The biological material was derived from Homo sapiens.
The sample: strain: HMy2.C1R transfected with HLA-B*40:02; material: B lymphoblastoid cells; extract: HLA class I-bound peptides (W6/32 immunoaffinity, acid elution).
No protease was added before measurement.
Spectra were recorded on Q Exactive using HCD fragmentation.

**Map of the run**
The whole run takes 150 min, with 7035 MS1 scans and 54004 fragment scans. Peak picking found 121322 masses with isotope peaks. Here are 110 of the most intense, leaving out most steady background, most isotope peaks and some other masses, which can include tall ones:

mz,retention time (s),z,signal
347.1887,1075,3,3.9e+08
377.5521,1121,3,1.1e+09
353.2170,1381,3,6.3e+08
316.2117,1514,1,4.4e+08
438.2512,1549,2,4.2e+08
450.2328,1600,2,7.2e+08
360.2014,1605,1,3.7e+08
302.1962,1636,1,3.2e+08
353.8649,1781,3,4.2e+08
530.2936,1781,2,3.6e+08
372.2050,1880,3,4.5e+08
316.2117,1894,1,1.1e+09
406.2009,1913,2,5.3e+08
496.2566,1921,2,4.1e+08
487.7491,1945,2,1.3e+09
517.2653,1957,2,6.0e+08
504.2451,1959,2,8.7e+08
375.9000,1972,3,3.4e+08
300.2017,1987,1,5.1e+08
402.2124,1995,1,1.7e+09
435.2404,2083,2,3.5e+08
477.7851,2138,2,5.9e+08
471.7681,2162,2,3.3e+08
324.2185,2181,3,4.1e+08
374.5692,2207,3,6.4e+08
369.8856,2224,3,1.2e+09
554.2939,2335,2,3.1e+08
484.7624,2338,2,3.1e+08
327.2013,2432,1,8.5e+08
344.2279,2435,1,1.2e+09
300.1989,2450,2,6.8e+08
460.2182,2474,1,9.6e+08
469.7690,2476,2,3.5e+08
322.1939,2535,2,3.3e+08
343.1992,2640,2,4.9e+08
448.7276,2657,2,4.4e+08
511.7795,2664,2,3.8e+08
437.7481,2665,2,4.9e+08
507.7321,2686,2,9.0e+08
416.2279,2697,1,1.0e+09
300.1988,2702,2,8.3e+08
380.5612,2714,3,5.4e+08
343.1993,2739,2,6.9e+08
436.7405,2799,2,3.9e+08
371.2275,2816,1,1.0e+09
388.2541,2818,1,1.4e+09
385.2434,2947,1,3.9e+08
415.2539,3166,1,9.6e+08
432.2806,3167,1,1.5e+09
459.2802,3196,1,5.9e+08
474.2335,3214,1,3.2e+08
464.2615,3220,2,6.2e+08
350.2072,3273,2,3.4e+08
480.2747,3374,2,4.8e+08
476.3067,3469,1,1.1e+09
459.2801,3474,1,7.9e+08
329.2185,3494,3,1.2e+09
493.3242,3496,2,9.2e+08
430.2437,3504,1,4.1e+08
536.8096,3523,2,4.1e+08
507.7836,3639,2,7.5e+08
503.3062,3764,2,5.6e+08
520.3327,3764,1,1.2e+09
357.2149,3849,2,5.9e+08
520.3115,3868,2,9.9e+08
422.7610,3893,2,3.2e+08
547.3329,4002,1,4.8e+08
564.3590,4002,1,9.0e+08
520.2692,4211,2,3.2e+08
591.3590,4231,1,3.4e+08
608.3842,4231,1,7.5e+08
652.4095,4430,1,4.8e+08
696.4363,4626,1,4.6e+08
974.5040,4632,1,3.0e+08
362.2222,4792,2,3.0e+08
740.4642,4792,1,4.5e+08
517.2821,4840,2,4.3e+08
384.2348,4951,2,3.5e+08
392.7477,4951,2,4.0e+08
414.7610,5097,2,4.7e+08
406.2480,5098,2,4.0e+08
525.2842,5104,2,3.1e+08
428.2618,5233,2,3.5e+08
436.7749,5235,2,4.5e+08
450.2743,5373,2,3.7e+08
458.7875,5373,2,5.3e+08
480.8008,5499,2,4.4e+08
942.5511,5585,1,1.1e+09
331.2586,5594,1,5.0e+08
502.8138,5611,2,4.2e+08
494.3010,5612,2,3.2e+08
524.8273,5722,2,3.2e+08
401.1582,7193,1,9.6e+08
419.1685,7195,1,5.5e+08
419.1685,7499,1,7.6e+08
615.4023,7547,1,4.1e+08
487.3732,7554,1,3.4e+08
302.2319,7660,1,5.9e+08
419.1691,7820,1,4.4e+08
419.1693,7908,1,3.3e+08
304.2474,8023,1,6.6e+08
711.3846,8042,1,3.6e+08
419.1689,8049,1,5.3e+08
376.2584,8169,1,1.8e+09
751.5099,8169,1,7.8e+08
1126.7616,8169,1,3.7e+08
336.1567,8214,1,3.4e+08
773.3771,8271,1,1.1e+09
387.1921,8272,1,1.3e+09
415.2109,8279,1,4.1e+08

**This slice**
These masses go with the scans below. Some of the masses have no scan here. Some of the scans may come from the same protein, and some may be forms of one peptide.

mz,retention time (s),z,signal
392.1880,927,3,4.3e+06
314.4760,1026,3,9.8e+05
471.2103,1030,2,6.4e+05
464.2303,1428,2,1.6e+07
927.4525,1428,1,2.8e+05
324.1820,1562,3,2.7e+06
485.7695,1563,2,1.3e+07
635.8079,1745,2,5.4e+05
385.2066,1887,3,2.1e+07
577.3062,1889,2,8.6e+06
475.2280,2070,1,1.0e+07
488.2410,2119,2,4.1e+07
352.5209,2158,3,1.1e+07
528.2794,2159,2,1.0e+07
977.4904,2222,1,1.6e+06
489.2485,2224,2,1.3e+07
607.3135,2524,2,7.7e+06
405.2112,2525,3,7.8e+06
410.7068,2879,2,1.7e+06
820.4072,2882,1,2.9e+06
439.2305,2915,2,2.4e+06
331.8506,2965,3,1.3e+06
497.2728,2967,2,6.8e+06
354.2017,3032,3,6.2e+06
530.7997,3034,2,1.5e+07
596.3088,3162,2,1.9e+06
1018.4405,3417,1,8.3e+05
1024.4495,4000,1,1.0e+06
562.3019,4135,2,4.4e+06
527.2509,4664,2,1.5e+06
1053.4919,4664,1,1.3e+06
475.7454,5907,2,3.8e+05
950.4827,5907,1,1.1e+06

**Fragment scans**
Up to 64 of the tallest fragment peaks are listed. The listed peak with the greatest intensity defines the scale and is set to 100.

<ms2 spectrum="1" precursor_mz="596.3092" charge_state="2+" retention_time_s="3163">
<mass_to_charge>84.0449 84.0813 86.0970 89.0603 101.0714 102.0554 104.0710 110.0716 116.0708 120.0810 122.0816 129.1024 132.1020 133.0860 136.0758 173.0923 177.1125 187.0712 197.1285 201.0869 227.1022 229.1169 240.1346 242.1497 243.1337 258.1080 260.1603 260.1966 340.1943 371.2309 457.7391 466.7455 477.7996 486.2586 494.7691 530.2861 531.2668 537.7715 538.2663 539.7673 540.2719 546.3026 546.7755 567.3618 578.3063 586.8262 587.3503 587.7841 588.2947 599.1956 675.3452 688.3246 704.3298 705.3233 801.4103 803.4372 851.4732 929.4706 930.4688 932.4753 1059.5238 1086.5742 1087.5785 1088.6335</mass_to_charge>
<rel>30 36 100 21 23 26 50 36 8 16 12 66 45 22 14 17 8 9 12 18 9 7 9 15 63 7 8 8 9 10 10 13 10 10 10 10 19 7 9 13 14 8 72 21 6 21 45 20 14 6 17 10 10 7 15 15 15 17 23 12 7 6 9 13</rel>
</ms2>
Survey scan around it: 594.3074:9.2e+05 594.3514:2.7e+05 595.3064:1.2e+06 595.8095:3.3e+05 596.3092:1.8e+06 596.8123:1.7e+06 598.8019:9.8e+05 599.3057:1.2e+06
Peak labels:
m/z 132.1020: y1 +I
m/z 538.2663: y4 +FQM
m/z 539.7673: y9++
m/z 243.1337: b2 +LE
m/z 371.2309: b3 +K
m/z 486.2586: b4 +D
m/z 801.4103: b7 +PAF
m/z 929.4706: b8 +Q
m/z 587.7841: p-NH3++
m/z 84.0449: imm E-H2O
m/z 84.0813: imm K-NH3
m/z 86.0970: imm L/I
m/z 101.0714: imm Q
m/z 102.0554: imm E
m/z 120.0810: imm F
m/z 540.2719: y9++ 13C
Possible peptides:
1. LEKDPAFQMI (90%)

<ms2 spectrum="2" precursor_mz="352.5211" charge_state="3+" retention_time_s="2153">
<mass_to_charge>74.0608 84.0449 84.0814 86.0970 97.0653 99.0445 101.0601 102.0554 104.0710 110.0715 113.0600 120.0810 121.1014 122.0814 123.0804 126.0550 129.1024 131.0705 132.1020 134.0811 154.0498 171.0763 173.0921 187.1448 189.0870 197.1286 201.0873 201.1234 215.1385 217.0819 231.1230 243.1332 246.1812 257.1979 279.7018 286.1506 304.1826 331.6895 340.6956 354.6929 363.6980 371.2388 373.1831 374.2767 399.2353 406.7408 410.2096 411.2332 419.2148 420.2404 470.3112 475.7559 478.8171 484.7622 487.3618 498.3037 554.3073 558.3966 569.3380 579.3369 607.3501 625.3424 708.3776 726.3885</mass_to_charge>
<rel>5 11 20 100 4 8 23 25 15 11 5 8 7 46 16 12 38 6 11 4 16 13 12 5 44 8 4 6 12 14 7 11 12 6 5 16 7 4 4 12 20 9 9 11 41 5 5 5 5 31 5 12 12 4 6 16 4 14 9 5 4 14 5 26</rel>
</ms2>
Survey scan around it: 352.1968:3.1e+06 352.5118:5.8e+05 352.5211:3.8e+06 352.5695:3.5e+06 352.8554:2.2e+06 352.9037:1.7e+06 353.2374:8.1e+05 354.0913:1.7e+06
Peak labels:
m/z 132.1020: y1 +L
m/z 554.3073: y4 +RHE
m/z 625.3424: y5 +A
m/z 726.3885: y6 +T
m/z 363.6980: y6++
m/z 420.2404: y7++ +L
m/z 484.7622: y8++ +E
m/z 217.0819: b2 +SE
m/z 243.1332: y2-H2O
m/z 708.3776: y6-H2O
m/z 354.6929: y6-H2O++
m/z 411.2332: y7-H2O++
m/z 475.7559: y8-H2O++
m/z 189.0870: a2
m/z 74.0608: imm T
m/z 84.0449: imm E-H2O
m/z 86.0970: imm L/I
m/z 102.0554: imm E
m/z 110.0715: imm H
Possible peptides:
1. SELTARHEL (99%)
Source protein: Protein diaphanous homolog 1 (DIAPH1, O60610)
Apparently also in the isolation window: RELVAIKKV, 3+, precursor 352.57. Ions: y2 246.1812, b2 286.1506, y3 374.2767, b3 399.2353, y4 487.3618, b4 498.3037, y5 558.3966, b5 569.3380

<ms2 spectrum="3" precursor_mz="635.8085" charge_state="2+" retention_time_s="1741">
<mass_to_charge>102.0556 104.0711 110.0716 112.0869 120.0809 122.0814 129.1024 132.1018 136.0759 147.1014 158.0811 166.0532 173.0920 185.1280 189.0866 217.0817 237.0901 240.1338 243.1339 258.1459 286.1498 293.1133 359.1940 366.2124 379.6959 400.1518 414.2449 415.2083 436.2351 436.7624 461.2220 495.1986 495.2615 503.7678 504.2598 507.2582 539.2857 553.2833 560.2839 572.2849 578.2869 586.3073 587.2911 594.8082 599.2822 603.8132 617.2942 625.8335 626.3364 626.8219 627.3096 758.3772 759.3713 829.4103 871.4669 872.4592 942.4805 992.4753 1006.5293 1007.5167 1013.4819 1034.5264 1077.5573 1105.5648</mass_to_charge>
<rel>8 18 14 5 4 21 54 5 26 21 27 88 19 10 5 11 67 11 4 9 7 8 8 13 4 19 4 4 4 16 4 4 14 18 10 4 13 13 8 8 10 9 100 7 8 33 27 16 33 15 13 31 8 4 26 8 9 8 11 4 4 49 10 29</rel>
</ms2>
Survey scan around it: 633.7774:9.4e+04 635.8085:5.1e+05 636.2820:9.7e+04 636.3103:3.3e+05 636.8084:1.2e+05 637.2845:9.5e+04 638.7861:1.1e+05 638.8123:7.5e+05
Peak labels:
m/z 166.0532: y1 +M(ox)
m/z 237.0901: y2 +A
m/z 400.1518: y3 +Y
m/z 286.1498: b2 +RE
m/z 414.2449: b3 +K
m/z 758.3772: b7
m/z 379.6959: b7++
m/z 871.4669: b8 +I
m/z 436.2351: b8++
m/z 1034.5264: b9 +Y
m/z 1105.5648: b10 +A
m/z 553.2833: b10++
m/z 173.0920: y2-CH4SO
m/z 1006.5293: a9
m/z 603.8132: p-CH4SO++
m/z 102.0556: imm E
m/z 112.0869: imm R-NH3
m/z 136.0759: imm Y
Possible peptides:
1. REKATGDIYAM(ox) (95%)
Source protein: Citron Rho-interacting kinase (CIT, O14578)

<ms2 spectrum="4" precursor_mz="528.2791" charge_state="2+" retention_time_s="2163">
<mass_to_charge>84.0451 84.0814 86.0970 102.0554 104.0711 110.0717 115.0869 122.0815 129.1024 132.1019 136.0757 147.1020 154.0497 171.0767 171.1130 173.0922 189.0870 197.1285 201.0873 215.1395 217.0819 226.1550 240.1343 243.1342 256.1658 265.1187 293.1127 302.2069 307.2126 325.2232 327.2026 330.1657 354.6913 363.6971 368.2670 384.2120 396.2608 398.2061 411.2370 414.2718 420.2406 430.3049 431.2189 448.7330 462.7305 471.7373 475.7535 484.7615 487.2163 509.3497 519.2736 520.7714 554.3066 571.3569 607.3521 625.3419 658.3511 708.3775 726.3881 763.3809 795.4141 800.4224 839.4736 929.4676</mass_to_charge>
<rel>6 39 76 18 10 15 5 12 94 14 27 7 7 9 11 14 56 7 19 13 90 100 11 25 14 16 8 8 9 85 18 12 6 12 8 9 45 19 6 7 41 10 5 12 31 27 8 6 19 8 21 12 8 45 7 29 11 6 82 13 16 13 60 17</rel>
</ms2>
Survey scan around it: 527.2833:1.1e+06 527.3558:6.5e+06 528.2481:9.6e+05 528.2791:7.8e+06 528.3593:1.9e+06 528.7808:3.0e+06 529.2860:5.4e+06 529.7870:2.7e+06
Same neutral mass as scan 2, in a different charge state and at about the same time. Recurring here: that scan's b2, y1, y4, y5, y6, y6++, y7++ and y8++.
Peak labels:
m/z 132.1019: y1 +L
m/z 398.2061: y3 +HE
m/z 554.3066: y4 +R
m/z 625.3419: y5 +A
m/z 726.3881: y6 +T
m/z 363.6971: y6++
m/z 839.4736: y7 +L
m/z 420.2406: y7++
m/z 484.7615: y8++ +E
m/z 217.0819: b2 +SE
m/z 330.1657: b3 +L
m/z 658.3511: b6 +TAR
m/z 795.4141: b7 +H
m/z 462.7305: b8++ +E
m/z 243.1342: y2-H2O
m/z 708.3775: y6-H2O
m/z 354.6913: y6-H2O++
m/z 411.2370: y7-H2O++
m/z 475.7535: y8-H2O++
m/z 189.0870: a2
m/z 519.2736: p-H2O++
m/z 173.0922: TA internal
m/z 197.1285: LT-H2O internal
m/z 215.1395: LT internal
m/z 84.0451: imm E-H2O
m/z 86.0970: imm L/I
m/z 102.0554: imm E
m/z 110.0717: imm H
Possible peptides:
1. SELTARHEL (99%)
Source protein: Protein diaphanous homolog 1 (DIAPH1, O60610)

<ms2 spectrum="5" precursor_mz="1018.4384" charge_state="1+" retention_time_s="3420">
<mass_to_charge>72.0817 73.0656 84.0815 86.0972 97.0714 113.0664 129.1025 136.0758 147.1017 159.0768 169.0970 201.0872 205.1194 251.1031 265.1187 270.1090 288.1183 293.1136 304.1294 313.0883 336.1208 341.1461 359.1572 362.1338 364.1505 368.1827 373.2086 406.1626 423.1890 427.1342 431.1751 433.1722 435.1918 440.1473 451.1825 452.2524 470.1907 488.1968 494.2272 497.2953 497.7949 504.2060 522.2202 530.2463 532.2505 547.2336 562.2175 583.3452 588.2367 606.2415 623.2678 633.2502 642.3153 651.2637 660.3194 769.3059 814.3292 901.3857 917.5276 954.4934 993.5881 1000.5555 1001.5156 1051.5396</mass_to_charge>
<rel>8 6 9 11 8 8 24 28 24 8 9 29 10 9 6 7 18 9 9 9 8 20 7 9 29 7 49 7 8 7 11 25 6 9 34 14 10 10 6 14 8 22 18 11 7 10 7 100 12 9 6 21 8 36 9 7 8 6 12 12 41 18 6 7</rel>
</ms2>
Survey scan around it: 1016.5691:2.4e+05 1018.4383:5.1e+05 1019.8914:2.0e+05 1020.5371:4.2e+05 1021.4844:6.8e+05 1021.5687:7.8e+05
Peak labels:
m/z 205.1194: y2 +SV
m/z 368.1827: y3 +Y
m/z 201.0872: b2 +AE
m/z 364.1505: b3 +Y
m/z 451.1825: b4 +S
m/z 522.2202: b5 +A
m/z 651.2637: b6 +E
m/z 814.3292: b7 +Y
m/z 433.1722: b4-H2O
m/z 504.2060: b5-H2O
m/z 633.2502: b6-H2O
m/z 423.1890: a4
m/z 494.2272: a5
m/z 623.2678: a6
m/z 270.1090: SAE-H2O internal
m/z 288.1183: SAE internal
m/z 72.0817: imm V
m/z 136.0758: imm Y
Possible peptides:
1. AEYSAEYSV (99%)
Source protein: Adenylate cyclase type 3 (ADCY3, O60266)

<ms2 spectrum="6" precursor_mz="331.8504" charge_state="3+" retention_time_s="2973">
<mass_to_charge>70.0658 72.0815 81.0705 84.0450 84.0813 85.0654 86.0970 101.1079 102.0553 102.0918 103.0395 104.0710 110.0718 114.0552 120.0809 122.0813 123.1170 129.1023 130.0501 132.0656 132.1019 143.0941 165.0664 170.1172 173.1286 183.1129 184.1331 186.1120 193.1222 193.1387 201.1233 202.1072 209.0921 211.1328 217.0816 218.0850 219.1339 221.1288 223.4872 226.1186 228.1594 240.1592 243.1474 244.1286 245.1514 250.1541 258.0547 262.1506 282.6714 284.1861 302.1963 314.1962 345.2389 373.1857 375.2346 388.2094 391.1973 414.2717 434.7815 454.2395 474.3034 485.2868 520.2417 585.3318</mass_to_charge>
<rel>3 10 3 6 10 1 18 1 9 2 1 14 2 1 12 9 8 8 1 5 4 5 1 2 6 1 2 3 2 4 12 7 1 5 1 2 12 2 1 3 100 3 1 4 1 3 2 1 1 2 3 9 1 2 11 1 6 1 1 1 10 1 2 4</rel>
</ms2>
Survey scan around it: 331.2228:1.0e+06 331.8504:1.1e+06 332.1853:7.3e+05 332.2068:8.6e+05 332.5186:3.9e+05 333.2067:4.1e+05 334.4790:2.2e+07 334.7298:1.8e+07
Peak labels:
m/z 132.1019: y1 +L
m/z 219.1339: y2 +S
m/z 375.2346: y3 +R
m/z 474.3034: y4 +V
m/z 244.1286: b2 +KD
m/z 391.1973: b3 +F
m/z 520.2417: b4 +E
m/z 388.2094: b6++ +VR
m/z 201.1233: y2-H2O
m/z 585.3318: y5-H2O
m/z 226.1186: b2-H2O
m/z 114.0552: b2-NH3++
m/z 373.1857: b3-H2O
m/z 101.1079: a1
m/z 72.0815: imm V
m/z 84.0450: imm E-H2O
m/z 84.0813: imm K-NH3
m/z 86.0970: imm L/I
m/z 102.0553: imm E
m/z 120.0809: imm F
Possible peptides:
1. KDFEVRSL (99%)
Source protein: Citron Rho-interacting kinase (CIT, O14578)

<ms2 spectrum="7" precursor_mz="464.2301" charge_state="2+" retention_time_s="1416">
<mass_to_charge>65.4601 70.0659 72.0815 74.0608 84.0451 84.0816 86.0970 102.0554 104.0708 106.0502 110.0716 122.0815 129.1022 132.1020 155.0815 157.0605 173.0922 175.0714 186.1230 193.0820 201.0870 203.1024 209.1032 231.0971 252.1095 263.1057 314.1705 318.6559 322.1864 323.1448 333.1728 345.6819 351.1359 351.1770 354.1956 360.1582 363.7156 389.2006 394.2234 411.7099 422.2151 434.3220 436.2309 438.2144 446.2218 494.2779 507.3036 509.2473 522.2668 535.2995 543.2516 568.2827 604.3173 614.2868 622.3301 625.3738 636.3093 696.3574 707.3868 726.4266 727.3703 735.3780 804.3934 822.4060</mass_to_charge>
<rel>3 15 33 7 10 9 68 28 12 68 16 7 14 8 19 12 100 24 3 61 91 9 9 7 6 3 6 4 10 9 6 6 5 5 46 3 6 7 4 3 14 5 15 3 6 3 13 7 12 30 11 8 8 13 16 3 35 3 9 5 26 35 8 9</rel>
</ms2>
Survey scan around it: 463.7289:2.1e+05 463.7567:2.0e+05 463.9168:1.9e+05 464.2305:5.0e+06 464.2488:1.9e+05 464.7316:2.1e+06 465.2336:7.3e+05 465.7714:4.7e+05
Peak labels:
m/z 106.0502: y1 +S
m/z 193.0820: y2 +S
m/z 543.2516: y5 +HNV
m/z 614.2868: y6 +A
m/z 727.3703: y7 +I
m/z 201.0870: b2 +AE
m/z 314.1705: b3 +I
m/z 522.2668: b5 +AH
m/z 636.3093: b6 +N
m/z 318.6559: b6++
m/z 735.3780: b7 +V
m/z 822.4060: b8 +S
m/z 411.7099: b8++
m/z 175.0714: y2-H2O
m/z 804.3934: b8-H2O
m/z 173.0922: a2
m/z 707.3868: a7
m/z 209.1032: AH internal
m/z 252.1095: HN internal
m/z 322.1864: IAH internal
m/z 323.1448: AHN internal
m/z 351.1770: HNV internal
m/z 422.2151: AHNV internal
m/z 436.2309: IAHN internal
m/z 72.0815: imm V
m/z 84.0451: imm E-H2O
m/z 86.0970: imm L/I
m/z 102.0554: imm E
m/z 110.0716: imm H
Possible peptides:
1. AEIAHNVSS (99%)
Source protein: Large ribosomal subunit protein eL32 (RPL32, P62910)

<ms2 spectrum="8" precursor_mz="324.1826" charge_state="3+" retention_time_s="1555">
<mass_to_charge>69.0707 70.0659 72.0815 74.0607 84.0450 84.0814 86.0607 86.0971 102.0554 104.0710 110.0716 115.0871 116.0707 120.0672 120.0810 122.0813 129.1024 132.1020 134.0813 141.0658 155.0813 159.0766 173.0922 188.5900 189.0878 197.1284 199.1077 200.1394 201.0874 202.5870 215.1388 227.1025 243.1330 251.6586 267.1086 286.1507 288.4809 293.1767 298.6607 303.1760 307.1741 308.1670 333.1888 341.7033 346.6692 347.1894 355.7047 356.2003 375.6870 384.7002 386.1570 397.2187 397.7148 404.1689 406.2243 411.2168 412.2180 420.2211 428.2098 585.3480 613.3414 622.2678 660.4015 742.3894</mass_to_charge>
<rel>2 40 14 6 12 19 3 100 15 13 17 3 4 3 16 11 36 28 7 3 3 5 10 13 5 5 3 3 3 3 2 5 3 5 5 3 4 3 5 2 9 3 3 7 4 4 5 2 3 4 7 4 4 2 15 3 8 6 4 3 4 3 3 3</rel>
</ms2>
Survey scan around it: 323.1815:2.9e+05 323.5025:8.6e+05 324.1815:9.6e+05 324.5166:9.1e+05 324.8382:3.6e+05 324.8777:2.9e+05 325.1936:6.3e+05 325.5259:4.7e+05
Peak labels:
m/z 132.1020: y1 +L
m/z 286.1507: b2 +RE
m/z 613.3414: b5 +KQA
m/z 307.1741: b5++
m/z 355.7047: b6++ +P
m/z 420.2211: b7++ +E
m/z 243.1330: y2-H2O
m/z 397.2187: b3-NH3
m/z 298.6607: b5-NH3++
m/z 347.1894: b6-NH3++
m/z 585.3480: a5
m/z 70.0659: imm P
m/z 84.0450: imm E-H2O
m/z 84.0814: imm K-NH3
m/z 86.0971: imm L/I
m/z 102.0554: imm E
Possible peptides:
1. REKQAPEL (90%)
Source protein: DNA fragmentation factor subunit alpha (DFFA, O00273)

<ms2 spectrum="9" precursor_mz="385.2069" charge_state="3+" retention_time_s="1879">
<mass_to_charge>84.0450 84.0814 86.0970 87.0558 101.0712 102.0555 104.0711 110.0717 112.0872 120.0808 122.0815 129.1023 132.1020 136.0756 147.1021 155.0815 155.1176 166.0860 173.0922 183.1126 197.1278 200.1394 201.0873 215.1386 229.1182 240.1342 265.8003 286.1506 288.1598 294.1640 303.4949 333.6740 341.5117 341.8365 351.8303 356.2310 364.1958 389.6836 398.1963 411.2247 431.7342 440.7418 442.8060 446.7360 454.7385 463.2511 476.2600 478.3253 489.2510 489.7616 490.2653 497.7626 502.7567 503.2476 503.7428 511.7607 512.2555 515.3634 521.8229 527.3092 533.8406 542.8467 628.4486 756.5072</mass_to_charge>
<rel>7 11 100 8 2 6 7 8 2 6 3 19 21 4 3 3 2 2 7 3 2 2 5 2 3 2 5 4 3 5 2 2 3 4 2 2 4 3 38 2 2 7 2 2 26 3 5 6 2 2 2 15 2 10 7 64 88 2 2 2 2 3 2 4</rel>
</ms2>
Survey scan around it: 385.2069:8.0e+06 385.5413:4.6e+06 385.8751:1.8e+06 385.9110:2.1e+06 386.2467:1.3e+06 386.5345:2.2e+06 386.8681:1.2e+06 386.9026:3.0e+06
Peak labels:
m/z 132.1020: y1 +L
m/z 286.1506: b2 +RE
m/z 333.6740: b5++ +HRS
m/z 398.1963: b6++ +E
m/z 454.7385: b7++ +L
m/z 511.7607: b8++ +N
m/z 229.1182: y2-NH3
m/z 389.6836: b6-NH3++
m/z 502.7567: b8-H2O++
m/z 503.2476: b8-NH3++
m/z 84.0450: imm E-H2O
m/z 86.0970: imm L/I
m/z 87.0558: imm N
m/z 102.0555: imm E
m/z 110.0717: imm H
m/z 112.0872: imm R-NH3
Possible peptides:
1. REHRSELNL (99%)
Source protein: Glucose-6-phosphate isomerase (GPI, P06744)

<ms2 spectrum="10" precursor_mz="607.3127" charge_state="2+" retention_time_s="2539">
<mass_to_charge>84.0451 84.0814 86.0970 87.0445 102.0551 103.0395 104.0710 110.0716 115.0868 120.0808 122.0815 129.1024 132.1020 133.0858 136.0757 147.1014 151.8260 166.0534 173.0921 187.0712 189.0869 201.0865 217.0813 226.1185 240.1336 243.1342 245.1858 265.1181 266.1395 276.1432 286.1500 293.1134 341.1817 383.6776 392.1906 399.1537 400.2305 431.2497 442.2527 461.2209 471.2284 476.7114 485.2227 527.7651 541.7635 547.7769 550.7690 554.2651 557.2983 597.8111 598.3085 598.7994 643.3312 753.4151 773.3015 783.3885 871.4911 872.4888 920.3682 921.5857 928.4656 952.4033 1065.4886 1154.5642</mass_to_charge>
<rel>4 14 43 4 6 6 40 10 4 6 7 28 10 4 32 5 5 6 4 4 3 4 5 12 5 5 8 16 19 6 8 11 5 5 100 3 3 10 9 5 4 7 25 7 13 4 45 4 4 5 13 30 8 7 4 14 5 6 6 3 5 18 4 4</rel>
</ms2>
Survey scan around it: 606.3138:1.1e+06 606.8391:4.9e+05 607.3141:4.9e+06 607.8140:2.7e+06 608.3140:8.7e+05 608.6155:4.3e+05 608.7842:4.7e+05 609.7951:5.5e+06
Peak labels:
m/z 132.1020: y1 +L
m/z 245.1858: y2 +L
m/z 431.2497: y4 +GE
m/z 643.3312: y6 +PD
m/z 928.4656: y8 +RE
m/z 286.1500: b2 +RE
m/z 442.2527: b3 +R
m/z 392.1906: b6++ +EPD
m/z 485.2227: b8++ +GE
m/z 541.7635: b9++ +L
m/z 554.2651: b4-NH3
m/z 383.6776: b6-NH3++
m/z 952.4033: b8-NH3
m/z 476.7114: b8-NH3++
m/z 1065.4886: b9-NH3
m/z 598.3085: p-H2O++
m/z 598.7994: p-NH3++
m/z 187.0712: GE internal
m/z 243.1342: EL internal
m/z 399.1537: EPDG internal
m/z 84.0451: imm E-H2O
m/z 86.0970: imm L/I
m/z 102.0551: imm E
Possible peptides:
1. REREPDGELL (99%)
Source protein: OTU domain-containing protein 7B (OTUD7B, Q6GQQ9)

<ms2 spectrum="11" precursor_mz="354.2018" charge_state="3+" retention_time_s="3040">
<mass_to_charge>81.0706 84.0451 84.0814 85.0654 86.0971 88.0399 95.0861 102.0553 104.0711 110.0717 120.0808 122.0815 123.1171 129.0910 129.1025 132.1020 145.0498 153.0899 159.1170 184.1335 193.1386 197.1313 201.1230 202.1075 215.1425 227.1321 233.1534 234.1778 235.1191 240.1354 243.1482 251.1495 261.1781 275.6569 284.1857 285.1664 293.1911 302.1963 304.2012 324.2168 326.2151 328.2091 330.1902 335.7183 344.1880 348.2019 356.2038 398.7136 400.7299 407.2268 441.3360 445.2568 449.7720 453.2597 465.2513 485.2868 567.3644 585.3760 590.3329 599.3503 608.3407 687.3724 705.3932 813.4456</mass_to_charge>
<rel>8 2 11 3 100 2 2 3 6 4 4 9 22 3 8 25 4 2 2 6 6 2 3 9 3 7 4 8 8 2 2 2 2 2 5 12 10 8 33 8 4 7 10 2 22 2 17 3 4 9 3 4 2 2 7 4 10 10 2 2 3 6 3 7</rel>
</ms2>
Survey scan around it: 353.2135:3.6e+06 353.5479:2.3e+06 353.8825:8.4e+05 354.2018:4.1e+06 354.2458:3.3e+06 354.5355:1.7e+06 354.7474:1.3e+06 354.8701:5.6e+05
Peak labels:
m/z 132.1020: y1 +L
m/z 608.3407: y5
m/z 705.3932: y6 +P
m/z 285.1664: b2 +RQ
m/z 356.2038: b3 +A
m/z 453.2597: b4 +P
m/z 227.1321: b4++
m/z 275.6569: b5++ +P
m/z 687.3724: b6 +H
m/z 344.1880: b6++
m/z 400.7299: b7++ +I
m/z 465.2513: b8++ +E
m/z 590.3329: y5-H2O
m/z 328.2091: a3
m/z 348.2019: p-H2O+++
m/z 235.1191: PH internal
m/z 251.1495: HI internal
m/z 445.2568: PPHI internal
m/z 84.0451: imm E-H2O
m/z 86.0971: imm L/I
m/z 102.0553: imm E
m/z 110.0717: imm H
Possible peptides:
1. RQAPPHIEL (99%)
Source protein: PALM2-AKAP2 fusion protein (PALM2AKAP2, Q9Y2D5)

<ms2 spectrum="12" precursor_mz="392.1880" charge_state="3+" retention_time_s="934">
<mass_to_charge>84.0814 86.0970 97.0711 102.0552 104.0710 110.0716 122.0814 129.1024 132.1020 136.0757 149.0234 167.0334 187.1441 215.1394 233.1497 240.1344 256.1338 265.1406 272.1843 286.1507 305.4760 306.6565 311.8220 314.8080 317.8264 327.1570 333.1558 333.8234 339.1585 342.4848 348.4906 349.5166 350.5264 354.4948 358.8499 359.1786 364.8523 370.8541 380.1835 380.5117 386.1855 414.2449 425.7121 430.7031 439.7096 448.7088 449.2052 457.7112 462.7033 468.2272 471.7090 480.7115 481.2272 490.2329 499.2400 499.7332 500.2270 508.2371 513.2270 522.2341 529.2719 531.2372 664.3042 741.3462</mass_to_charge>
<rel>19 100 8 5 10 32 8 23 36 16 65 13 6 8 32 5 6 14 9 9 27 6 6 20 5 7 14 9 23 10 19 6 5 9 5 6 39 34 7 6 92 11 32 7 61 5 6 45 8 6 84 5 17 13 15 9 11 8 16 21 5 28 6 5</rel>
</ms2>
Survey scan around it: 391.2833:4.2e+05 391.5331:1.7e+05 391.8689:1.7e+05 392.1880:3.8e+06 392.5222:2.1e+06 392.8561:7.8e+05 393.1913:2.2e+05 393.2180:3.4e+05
Peak labels:
m/z 132.1020: y1 +L
m/z 233.1497: y2 +T
m/z 286.1507: b2 +RE
m/z 414.2449: b3 +K
m/z 529.2719: b4 +D
m/z 265.1406: b4++
m/z 471.7090: b7++ +M(ox)EH
m/z 522.2341: b8++ +T
m/z 215.1394: y2-H2O
m/z 256.1338: b4-H2O++
m/z 462.7033: b7-H2O++
m/z 513.2270: b8-H2O++
m/z 370.8541: p-CH4SO+++
m/z 386.1855: p-H2O+++
m/z 84.0814: imm K-NH3
m/z 86.0970: imm L/I
m/z 102.0552: imm E
m/z 110.0716: imm H
Possible peptides:
1. REKDM(ox)EHTL (99%)
Source protein: Angiogenic factor with G patch and FHA domains 1 (AGGF1, Q8N302)

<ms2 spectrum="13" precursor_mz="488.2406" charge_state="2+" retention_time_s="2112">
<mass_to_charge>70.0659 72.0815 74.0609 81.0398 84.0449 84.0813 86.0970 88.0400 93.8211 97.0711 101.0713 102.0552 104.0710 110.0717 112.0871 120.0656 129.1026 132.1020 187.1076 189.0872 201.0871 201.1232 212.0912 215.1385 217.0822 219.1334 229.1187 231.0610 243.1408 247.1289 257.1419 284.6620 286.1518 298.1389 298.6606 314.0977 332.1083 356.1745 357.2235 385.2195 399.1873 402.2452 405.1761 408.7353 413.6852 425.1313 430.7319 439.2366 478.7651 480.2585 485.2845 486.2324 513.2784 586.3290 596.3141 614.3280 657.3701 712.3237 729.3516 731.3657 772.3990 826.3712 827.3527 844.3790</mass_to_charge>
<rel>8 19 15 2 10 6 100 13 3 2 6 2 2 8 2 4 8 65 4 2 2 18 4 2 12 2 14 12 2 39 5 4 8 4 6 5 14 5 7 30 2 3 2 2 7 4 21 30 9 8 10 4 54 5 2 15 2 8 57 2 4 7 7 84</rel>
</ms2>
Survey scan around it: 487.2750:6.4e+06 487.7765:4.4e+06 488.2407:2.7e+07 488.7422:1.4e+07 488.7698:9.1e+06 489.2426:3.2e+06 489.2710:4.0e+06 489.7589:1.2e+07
Peak labels:
m/z 132.1020: y1 +L
m/z 247.1289: y2 +D
m/z 286.1518: b2 +RE
m/z 385.2195: b3 +V
m/z 614.3280: b5 +TQ
m/z 729.3516: b6 +D
m/z 844.3790: b7 +D
m/z 229.1187: y2-H2O
m/z 596.3141: b5-H2O
m/z 298.6606: b5-H2O++
m/z 712.3237: b6-NH3
m/z 356.1745: b6-H2O++
m/z 826.3712: b7-H2O
m/z 827.3527: b7-NH3
m/z 413.6852: b7-H2O++
m/z 357.2235: a3
m/z 586.3290: a5
m/z 201.1232: VT internal
m/z 231.0610: DD internal
m/z 72.0815: imm V
m/z 74.0609: imm T
m/z 84.0449: imm E-H2O
m/z 86.0970: imm L/I
m/z 88.0400: imm D
m/z 101.0713: imm Q
m/z 102.0552: imm E
m/z 112.0871: imm R-NH3
Possible peptides:
1. REVTQDDL (90%)
2. REVQTDDL (5%)
The order of two neighbouring residues is in doubt.
Source protein: Mediator of RNA polymerase II transcription subunit 26 (MED26, O95402)

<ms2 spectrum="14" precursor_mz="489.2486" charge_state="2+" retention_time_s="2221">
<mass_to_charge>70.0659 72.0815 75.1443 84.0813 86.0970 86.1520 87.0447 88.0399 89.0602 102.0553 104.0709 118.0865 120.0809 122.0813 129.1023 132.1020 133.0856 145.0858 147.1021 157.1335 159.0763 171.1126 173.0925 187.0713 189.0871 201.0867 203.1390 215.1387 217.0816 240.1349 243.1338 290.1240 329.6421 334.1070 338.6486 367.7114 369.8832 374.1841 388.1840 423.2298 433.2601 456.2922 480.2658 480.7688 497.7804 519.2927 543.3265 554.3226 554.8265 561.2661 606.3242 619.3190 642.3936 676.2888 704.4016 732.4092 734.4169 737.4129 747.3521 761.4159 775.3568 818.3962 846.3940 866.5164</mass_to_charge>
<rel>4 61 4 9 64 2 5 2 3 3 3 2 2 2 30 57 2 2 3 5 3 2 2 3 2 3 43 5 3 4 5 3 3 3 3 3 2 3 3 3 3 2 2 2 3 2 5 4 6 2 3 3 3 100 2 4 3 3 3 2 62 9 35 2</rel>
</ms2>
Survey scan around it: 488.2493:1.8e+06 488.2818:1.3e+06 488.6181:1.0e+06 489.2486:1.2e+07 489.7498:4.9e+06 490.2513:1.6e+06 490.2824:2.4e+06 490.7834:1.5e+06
Peak labels:
m/z 132.1020: y1 +L
m/z 203.1390: y2 +A
m/z 561.2661: b5
m/z 676.2888: b6 +D
m/z 338.6486: b6++
m/z 775.3568: b7 +V
m/z 388.1840: b7++
m/z 846.3940: b8 +A
m/z 329.6421: b6-H2O++
m/z 818.3962: a8
m/z 171.1126: VA internal
m/z 189.0871: TS internal
m/z 72.0815: imm V
m/z 86.0970: imm L/I
m/z 88.0399: imm D
m/z 102.0553: imm E
Possible peptides:
1. RETSSDVAL (98%)
Source protein: DNA fragmentation factor subunit alpha (DFFA, O00273)

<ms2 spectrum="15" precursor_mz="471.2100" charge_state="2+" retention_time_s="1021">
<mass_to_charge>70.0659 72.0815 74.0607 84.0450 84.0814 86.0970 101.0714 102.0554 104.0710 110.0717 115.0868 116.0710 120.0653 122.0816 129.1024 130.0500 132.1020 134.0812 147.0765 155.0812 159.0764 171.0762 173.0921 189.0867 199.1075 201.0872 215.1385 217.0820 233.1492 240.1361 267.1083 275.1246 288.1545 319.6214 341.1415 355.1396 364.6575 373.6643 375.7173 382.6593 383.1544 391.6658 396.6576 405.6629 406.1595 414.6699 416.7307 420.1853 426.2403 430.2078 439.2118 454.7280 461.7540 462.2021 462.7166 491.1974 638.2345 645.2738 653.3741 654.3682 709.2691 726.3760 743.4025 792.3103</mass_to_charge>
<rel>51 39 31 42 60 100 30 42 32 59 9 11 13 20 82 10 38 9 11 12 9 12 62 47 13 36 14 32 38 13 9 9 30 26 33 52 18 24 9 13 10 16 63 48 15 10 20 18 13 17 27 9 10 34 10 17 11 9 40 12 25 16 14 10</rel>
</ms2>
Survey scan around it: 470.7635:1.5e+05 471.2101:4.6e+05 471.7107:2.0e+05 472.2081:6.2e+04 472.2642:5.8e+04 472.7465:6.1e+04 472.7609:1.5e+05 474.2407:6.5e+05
Peak labels:
m/z 132.1020: y1 +L
m/z 233.1492: y2 +T
m/z 217.0820: b2 +SE
m/z 491.1974: b4 +HH
m/z 638.2345: b5 +M(ox)
m/z 319.6214: b5++
m/z 709.2691: b6 +A
m/z 355.1396: b6++
m/z 405.6629: b7++ +T
m/z 215.1385: y2-H2O
m/z 645.2738: b6-CH4SO
m/z 792.3103: b7-H2O
m/z 396.6576: b7-H2O++
m/z 189.0867: a2
m/z 439.2118: p-CH4SO++
m/z 462.2021: p-H2O++
m/z 74.0607: imm T
m/z 84.0450: imm E-H2O
m/z 86.0970: imm L/I
m/z 102.0554: imm E
m/z 110.0717: imm H
Possible peptides:
1. SEHHM(ox)ATL (99%)
Source protein: E3 ubiquitin-protein ligase UBR4 (UBR4, Q5T4S7)

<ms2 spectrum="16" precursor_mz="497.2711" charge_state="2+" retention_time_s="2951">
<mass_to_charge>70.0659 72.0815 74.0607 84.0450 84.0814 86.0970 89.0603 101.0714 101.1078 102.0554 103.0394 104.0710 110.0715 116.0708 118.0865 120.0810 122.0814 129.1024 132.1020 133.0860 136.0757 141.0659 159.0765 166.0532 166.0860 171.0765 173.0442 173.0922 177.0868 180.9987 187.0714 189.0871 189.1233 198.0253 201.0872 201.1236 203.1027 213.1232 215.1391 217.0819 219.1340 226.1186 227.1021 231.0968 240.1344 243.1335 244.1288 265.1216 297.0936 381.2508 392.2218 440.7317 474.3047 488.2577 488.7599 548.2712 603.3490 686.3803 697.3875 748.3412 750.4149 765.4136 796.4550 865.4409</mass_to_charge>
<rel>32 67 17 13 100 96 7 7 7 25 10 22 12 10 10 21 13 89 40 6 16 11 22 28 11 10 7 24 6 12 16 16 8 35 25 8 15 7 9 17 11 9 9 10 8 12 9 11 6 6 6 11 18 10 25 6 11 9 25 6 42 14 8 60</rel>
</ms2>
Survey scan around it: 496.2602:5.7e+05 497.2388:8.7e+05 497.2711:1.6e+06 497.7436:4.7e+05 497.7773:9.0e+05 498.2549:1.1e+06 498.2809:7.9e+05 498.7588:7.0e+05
Same neutral mass as scan 6, at another charge and at about the same time. The peaks in common include scan 6's b2, y1, y2 and y4.
Peak labels:
m/z 132.1020: y1 +L
m/z 219.1340: y2 +S
m/z 474.3047: y4 +VR
m/z 603.3490: y5 +E
m/z 750.4149: y6 +F
m/z 865.4409: y7 +D
m/z 244.1288: b2 +KD
m/z 201.1236: y2-H2O
m/z 226.1186: b2-H2O
m/z 227.1021: b2-NH3
m/z 101.1078: a1
m/z 488.7599: p-NH3++
m/z 72.0815: imm V
m/z 84.0450: imm E-H2O
m/z 84.0814: imm K-NH3
m/z 86.0970: imm L/I
m/z 102.0554: imm E
m/z 120.0810: imm F
Possible peptides:
1. KDFEVRSL (99%)
Source protein: Citron Rho-interacting kinase (CIT, O14578)

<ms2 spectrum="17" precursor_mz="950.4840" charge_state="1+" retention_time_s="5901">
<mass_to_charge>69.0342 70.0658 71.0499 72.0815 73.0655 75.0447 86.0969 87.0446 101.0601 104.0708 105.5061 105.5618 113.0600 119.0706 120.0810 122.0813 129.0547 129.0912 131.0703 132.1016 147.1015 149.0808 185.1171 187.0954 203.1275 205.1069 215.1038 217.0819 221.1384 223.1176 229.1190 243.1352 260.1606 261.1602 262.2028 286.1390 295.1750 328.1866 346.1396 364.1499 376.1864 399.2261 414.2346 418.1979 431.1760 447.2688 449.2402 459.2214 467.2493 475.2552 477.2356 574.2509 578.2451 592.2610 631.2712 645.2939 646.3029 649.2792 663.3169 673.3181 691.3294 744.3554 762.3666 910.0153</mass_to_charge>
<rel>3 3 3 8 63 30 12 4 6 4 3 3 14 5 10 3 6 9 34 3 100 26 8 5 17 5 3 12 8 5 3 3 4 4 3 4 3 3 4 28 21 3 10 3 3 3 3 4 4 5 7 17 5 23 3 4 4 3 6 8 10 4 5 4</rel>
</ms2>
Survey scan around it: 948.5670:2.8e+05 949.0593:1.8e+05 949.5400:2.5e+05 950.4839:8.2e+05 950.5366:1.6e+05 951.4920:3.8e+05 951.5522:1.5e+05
Peak labels:
m/z 132.1016: y1 +L
m/z 260.1606: y3 +AG
m/z 217.0819: b2 +SE
m/z 364.1499: b3 +F
m/z 477.2356: b4 +L
m/z 592.2610: b5 +D
m/z 691.3294: b6 +V
m/z 762.3666: b7 +A
m/z 459.2214: b4-H2O
m/z 574.2509: b5-H2O
m/z 673.3181: b6-H2O
m/z 744.3554: b7-H2O
m/z 449.2402: a4
m/z 286.1390: DVA internal
m/z 328.1866: LDV internal
m/z 376.1864: FLD internal
m/z 399.2261: LDVA internal
m/z 475.2552: FLDV internal
m/z 72.0815: imm V
m/z 86.0969: imm L/I
m/z 120.0810: imm F
Possible peptides:
1. SEFLDVAGL (99%)
Source protein: E3 ubiquitin-protein ligase UBR4 (UBR4, Q5T4S7)

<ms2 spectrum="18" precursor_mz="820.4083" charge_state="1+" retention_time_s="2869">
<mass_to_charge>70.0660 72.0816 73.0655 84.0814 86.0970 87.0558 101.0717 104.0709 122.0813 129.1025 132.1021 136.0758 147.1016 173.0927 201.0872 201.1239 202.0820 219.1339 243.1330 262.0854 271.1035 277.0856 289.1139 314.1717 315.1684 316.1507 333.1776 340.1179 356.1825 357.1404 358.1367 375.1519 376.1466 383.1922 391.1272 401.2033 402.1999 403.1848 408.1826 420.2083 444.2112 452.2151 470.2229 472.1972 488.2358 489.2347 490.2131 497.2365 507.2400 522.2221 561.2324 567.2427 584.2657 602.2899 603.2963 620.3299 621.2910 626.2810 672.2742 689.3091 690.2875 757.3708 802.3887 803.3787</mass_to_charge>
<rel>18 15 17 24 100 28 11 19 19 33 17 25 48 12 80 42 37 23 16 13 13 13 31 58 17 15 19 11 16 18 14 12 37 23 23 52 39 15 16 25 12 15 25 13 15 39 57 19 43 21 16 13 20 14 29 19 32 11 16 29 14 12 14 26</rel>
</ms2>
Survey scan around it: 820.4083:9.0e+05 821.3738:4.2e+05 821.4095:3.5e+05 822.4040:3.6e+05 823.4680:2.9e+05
Peak labels:
m/z 132.1021: y1 +L
m/z 219.1339: y2 +S
m/z 333.1776: y3 +N
m/z 420.2083: y4 +S
m/z 507.2400: y5 +S
m/z 620.3299: y6 +I
m/z 201.0872: b2 +AE
m/z 314.1717: b3 +I
m/z 401.2033: b4 +S
m/z 488.2358: b5 +S
m/z 689.3091: b7 +NS
m/z 201.1239: y2-H2O
m/z 315.1684: y3-H2O
m/z 402.1999: y4-H2O
m/z 403.1848: y4-NH3
m/z 489.2347: y5-H2O
m/z 490.2131: y5-NH3
m/z 603.2963: y6-NH3
m/z 383.1922: b4-H2O
m/z 470.2229: b5-H2O
m/z 584.2657: b6-H2O
m/z 173.0927: a2
m/z 802.3887: p-H2O
m/z 803.3787: p-NH3
m/z 202.0820: SN internal
m/z 243.1330: EI internal
m/z 271.1035: SSN-H2O internal
m/z 289.1139: SSN internal
m/z 376.1466: SSNS internal
m/z 86.0970: imm L/I
m/z 87.0558: imm N
Possible peptides:
1. AEISSNSL (99%)
Source protein: E3 ubiquitin-protein ligase UBR4 (UBR4, Q5T4S7)

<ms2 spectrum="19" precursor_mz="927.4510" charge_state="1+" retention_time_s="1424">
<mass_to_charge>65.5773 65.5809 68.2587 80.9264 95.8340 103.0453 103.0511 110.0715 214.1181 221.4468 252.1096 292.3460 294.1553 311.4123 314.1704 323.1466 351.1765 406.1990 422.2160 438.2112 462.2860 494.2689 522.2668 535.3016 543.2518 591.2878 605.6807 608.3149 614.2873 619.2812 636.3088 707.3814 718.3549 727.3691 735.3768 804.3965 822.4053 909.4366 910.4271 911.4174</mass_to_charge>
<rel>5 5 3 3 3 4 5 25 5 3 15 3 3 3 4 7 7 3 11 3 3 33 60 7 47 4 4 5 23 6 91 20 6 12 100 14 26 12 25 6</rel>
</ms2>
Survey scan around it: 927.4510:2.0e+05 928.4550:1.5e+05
The same neutral mass as scan 7, in a different charge state and at about the same time. Shared peaks include that scan's b3, b5, b6, b7, b8, y5, y6 and y7.
Peak labels:
m/z 543.2518: y5
m/z 614.2873: y6 +A
m/z 727.3691: y7 +I
m/z 314.1704: b3 +AEI
m/z 522.2668: b5 +AH
m/z 636.3088: b6 +N
m/z 735.3768: b7 +V
m/z 822.4053: b8 +S
m/z 619.2812: b6-NH3
m/z 718.3549: b7-NH3
m/z 804.3965: b8-H2O
m/z 494.2689: a5
m/z 608.3149: a6
m/z 707.3814: a7
m/z 909.4366: p-H2O
m/z 910.4271: p-NH3
m/z 214.1181: NV internal
m/z 252.1096: HN internal
m/z 323.1466: AHN internal
m/z 351.1765: HNV internal
m/z 422.2160: AHNV internal
m/z 438.2112: HNVS internal
m/z 110.0715: imm H
Possible peptides:
1. AEIAHNVSS (99%)
Source protein: Large ribosomal subunit protein eL32 (RPL32, P62910)

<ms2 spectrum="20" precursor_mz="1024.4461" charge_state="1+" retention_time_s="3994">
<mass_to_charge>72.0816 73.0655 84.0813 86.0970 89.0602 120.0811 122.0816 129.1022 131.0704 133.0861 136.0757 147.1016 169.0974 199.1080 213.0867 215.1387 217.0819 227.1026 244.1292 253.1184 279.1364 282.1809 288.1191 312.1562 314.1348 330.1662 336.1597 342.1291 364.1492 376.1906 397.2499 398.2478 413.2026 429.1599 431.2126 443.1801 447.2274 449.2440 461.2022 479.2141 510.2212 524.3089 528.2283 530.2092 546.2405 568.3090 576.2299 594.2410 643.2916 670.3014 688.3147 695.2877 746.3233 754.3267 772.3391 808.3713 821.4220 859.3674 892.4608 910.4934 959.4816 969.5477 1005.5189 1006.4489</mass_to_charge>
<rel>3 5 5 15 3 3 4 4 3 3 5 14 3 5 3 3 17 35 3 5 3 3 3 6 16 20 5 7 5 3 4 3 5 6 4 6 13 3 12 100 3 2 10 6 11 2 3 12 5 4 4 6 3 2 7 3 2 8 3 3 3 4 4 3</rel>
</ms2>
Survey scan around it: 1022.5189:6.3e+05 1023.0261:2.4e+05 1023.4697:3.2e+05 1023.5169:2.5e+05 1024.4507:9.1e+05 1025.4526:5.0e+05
Peak labels:
m/z 253.1184: y2 +SF
m/z 479.2141: y4 +PE
m/z 594.2410: y5 +D
m/z 695.2877: y6 +T
m/z 808.3713: y7 +I
m/z 217.0819: b2 +SE
m/z 330.1662: b3 +I
m/z 431.2126: b4 +T
m/z 546.2405: b5 +D
m/z 643.2916: b6 +P
m/z 772.3391: b7 +E
m/z 859.3674: b8 +S
m/z 364.1492: y3-H2O
m/z 461.2022: y4-H2O
m/z 576.2299: y5-H2O
m/z 413.2026: b4-H2O
m/z 528.2283: b5-H2O
m/z 754.3267: b7-H2O
m/z 199.1080: PE-CO internal
m/z 213.0867: DP internal
m/z 215.1387: IT internal
m/z 227.1026: PE internal
m/z 314.1348: TDP internal
m/z 342.1291: DPE internal
m/z 429.1599: DPES internal
m/z 443.1801: TDPE internal
m/z 86.0970: imm L/I
m/z 120.0811: imm F
Possible peptides:
1. SEITDPESF (99%)
Source protein: E3 ubiquitin-protein ligase UBR4 (UBR4, Q5T4S7)

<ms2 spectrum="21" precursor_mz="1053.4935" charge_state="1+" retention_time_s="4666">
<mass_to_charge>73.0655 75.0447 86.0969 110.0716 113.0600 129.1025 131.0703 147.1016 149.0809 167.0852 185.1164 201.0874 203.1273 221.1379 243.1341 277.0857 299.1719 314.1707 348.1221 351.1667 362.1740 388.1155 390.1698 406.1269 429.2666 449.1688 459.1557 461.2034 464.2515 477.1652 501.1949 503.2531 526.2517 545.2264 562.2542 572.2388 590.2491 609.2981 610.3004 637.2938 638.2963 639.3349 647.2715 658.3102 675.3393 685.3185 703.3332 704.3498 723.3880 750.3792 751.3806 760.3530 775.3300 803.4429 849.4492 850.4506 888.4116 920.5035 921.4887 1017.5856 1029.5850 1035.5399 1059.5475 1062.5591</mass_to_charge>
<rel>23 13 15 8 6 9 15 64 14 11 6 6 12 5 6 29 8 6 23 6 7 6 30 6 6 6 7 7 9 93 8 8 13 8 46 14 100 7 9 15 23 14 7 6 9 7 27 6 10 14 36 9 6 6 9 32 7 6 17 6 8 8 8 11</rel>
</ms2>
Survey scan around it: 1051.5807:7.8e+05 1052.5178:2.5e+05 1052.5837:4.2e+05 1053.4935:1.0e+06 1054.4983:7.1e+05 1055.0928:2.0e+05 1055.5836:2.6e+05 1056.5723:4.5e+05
Peak labels:
m/z 351.1667: y3 +GQF
m/z 464.2515: y4 +I
m/z 201.0874: b2 +AE
m/z 348.1221: b3 +M(ox)
m/z 477.1652: b4 +E
m/z 590.2491: b5 +I
m/z 703.3332: b6 +I
m/z 760.3530: b7 +G
m/z 888.4116: b8 +Q
m/z 459.1557: b4-H2O
m/z 526.2517: b5-CH4SO
m/z 572.2388: b5-H2O
m/z 639.3349: b6-CH4SO
m/z 685.3185: b6-H2O
m/z 449.1688: a4
m/z 562.2542: a5
m/z 675.3393: a6
m/z 299.1719: IGQ internal
m/z 388.1155: EM(ox)E-H2O internal
m/z 390.1698: M(ox)EI internal
m/z 406.1269: EM(ox)E internal
m/z 503.2531: M(ox)EII internal
m/z 86.0969: imm L/I
Possible peptides:
1. AEM(ox)EIIGQF (99%)
Source protein: Mismatch repair endonuclease PMS2 (PMS2, P54278)

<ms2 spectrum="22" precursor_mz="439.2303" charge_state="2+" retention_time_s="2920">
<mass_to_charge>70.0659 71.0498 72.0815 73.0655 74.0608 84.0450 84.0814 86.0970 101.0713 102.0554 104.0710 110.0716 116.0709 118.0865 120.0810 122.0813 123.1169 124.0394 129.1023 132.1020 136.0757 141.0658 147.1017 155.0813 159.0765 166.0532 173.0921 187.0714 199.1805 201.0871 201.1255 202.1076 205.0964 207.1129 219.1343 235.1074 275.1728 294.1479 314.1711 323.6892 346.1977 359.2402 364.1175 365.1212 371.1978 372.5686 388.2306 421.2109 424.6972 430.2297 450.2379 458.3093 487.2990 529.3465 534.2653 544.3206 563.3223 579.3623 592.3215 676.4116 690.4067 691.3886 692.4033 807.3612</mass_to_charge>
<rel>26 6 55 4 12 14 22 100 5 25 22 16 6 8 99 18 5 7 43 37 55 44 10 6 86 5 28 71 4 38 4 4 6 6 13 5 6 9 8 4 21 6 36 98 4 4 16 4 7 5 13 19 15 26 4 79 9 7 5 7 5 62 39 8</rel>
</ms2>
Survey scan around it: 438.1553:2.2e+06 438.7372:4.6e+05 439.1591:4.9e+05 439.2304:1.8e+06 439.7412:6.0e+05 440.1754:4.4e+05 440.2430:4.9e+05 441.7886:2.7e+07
Peak labels:
m/z 118.0865: y1 +V
m/z 388.2306: y3 +RN
m/z 487.2990: y4 +V
m/z 544.3206: y5 +G
m/z 691.3886: y6 +F
m/z 346.1977: y6++
m/z 187.0714: b2 +GE
m/z 159.0765: a2
m/z 430.2297: p-H2O++
m/z 72.0815: imm V
m/z 84.0450: imm E-H2O
m/z 102.0554: imm E
m/z 120.0810: imm F
Possible peptides:
1. GEFGVRNV (98%)
Source protein: DNA-directed RNA polymerases I and III subunit RPAC1 (POLR1C, O15160)

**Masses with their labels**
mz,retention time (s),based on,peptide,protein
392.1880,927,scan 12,REKDM(ox)EHTL,AGGF1
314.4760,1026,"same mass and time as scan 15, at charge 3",SEHHM(ox)ATL,UBR4
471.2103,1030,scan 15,SEHHM(ox)ATL,UBR4
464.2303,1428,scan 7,AEIAHNVSS,RPL32
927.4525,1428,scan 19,AEIAHNVSS,RPL32
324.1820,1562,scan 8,REKQAPEL,DFFA
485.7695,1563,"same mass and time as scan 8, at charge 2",REKQAPEL,DFFA
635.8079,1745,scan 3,REKATGDIYAM(ox),CIT
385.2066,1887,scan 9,REHRSELNL,GPI
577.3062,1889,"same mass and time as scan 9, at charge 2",REHRSELNL,GPI
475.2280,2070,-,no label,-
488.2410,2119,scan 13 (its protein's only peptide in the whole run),REVTQDDL,MED26 (rests on one peptide)
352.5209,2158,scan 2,SELTARHEL,DIAPH1
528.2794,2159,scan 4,SELTARHEL,DIAPH1
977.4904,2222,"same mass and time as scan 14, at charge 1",RETSSDVAL,DFFA
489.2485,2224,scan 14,RETSSDVAL,DFFA
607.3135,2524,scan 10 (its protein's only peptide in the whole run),REREPDGELL,OTUD7B (rests on one peptide)
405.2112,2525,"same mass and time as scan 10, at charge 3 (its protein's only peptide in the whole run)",REREPDGELL,OTUD7B (rests on one peptide)
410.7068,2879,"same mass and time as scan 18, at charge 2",AEISSNSL,UBR4
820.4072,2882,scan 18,AEISSNSL,UBR4
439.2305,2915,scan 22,GEFGVRNV,POLR1C
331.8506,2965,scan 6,KDFEVRSL,CIT
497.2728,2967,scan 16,KDFEVRSL,CIT
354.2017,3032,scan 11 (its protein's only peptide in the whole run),RQAPPHIEL,PALM2AKAP2 (rests on one peptide)
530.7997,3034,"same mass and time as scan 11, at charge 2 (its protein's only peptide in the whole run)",RQAPPHIEL,PALM2AKAP2 (rests on one peptide)
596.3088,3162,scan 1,LEKDPAFQMI,-
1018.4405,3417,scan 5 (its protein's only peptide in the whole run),AEYSAEYSV,ADCY3 (rests on one peptide)
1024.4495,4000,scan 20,SEITDPESF,UBR4
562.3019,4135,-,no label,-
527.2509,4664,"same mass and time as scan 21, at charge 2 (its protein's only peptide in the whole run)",AEM(ox)EIIGQF,PMS2 (rests on one peptide)
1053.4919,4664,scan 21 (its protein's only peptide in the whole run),AEM(ox)EIIGQF,PMS2 (rests on one peptide)
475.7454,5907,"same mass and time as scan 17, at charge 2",SEFLDVAGL,UBR4
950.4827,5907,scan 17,SEFLDVAGL,UBR4

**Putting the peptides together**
- Scans 3, 6 and 16: 2 peptides of Citron Rho-interacting kinase (CIT, O14578). These scans cover residues 95-102 and 115-125 of its 2027 residues.
- Scans 8 and 14: 2 peptides of DNA fragmentation factor subunit alpha (DFFA, O00273). These scans cover residues 229-237 and 246-253 of its 331 residues.
- Scans 15, 17, 18 and 20: 4 peptides of E3 ubiquitin-protein ligase UBR4 (UBR4, Q5T4S7). These scans cover residues 679-686, 1327-1334, 5156-5164 and 5166-5174 of its 5183 residues.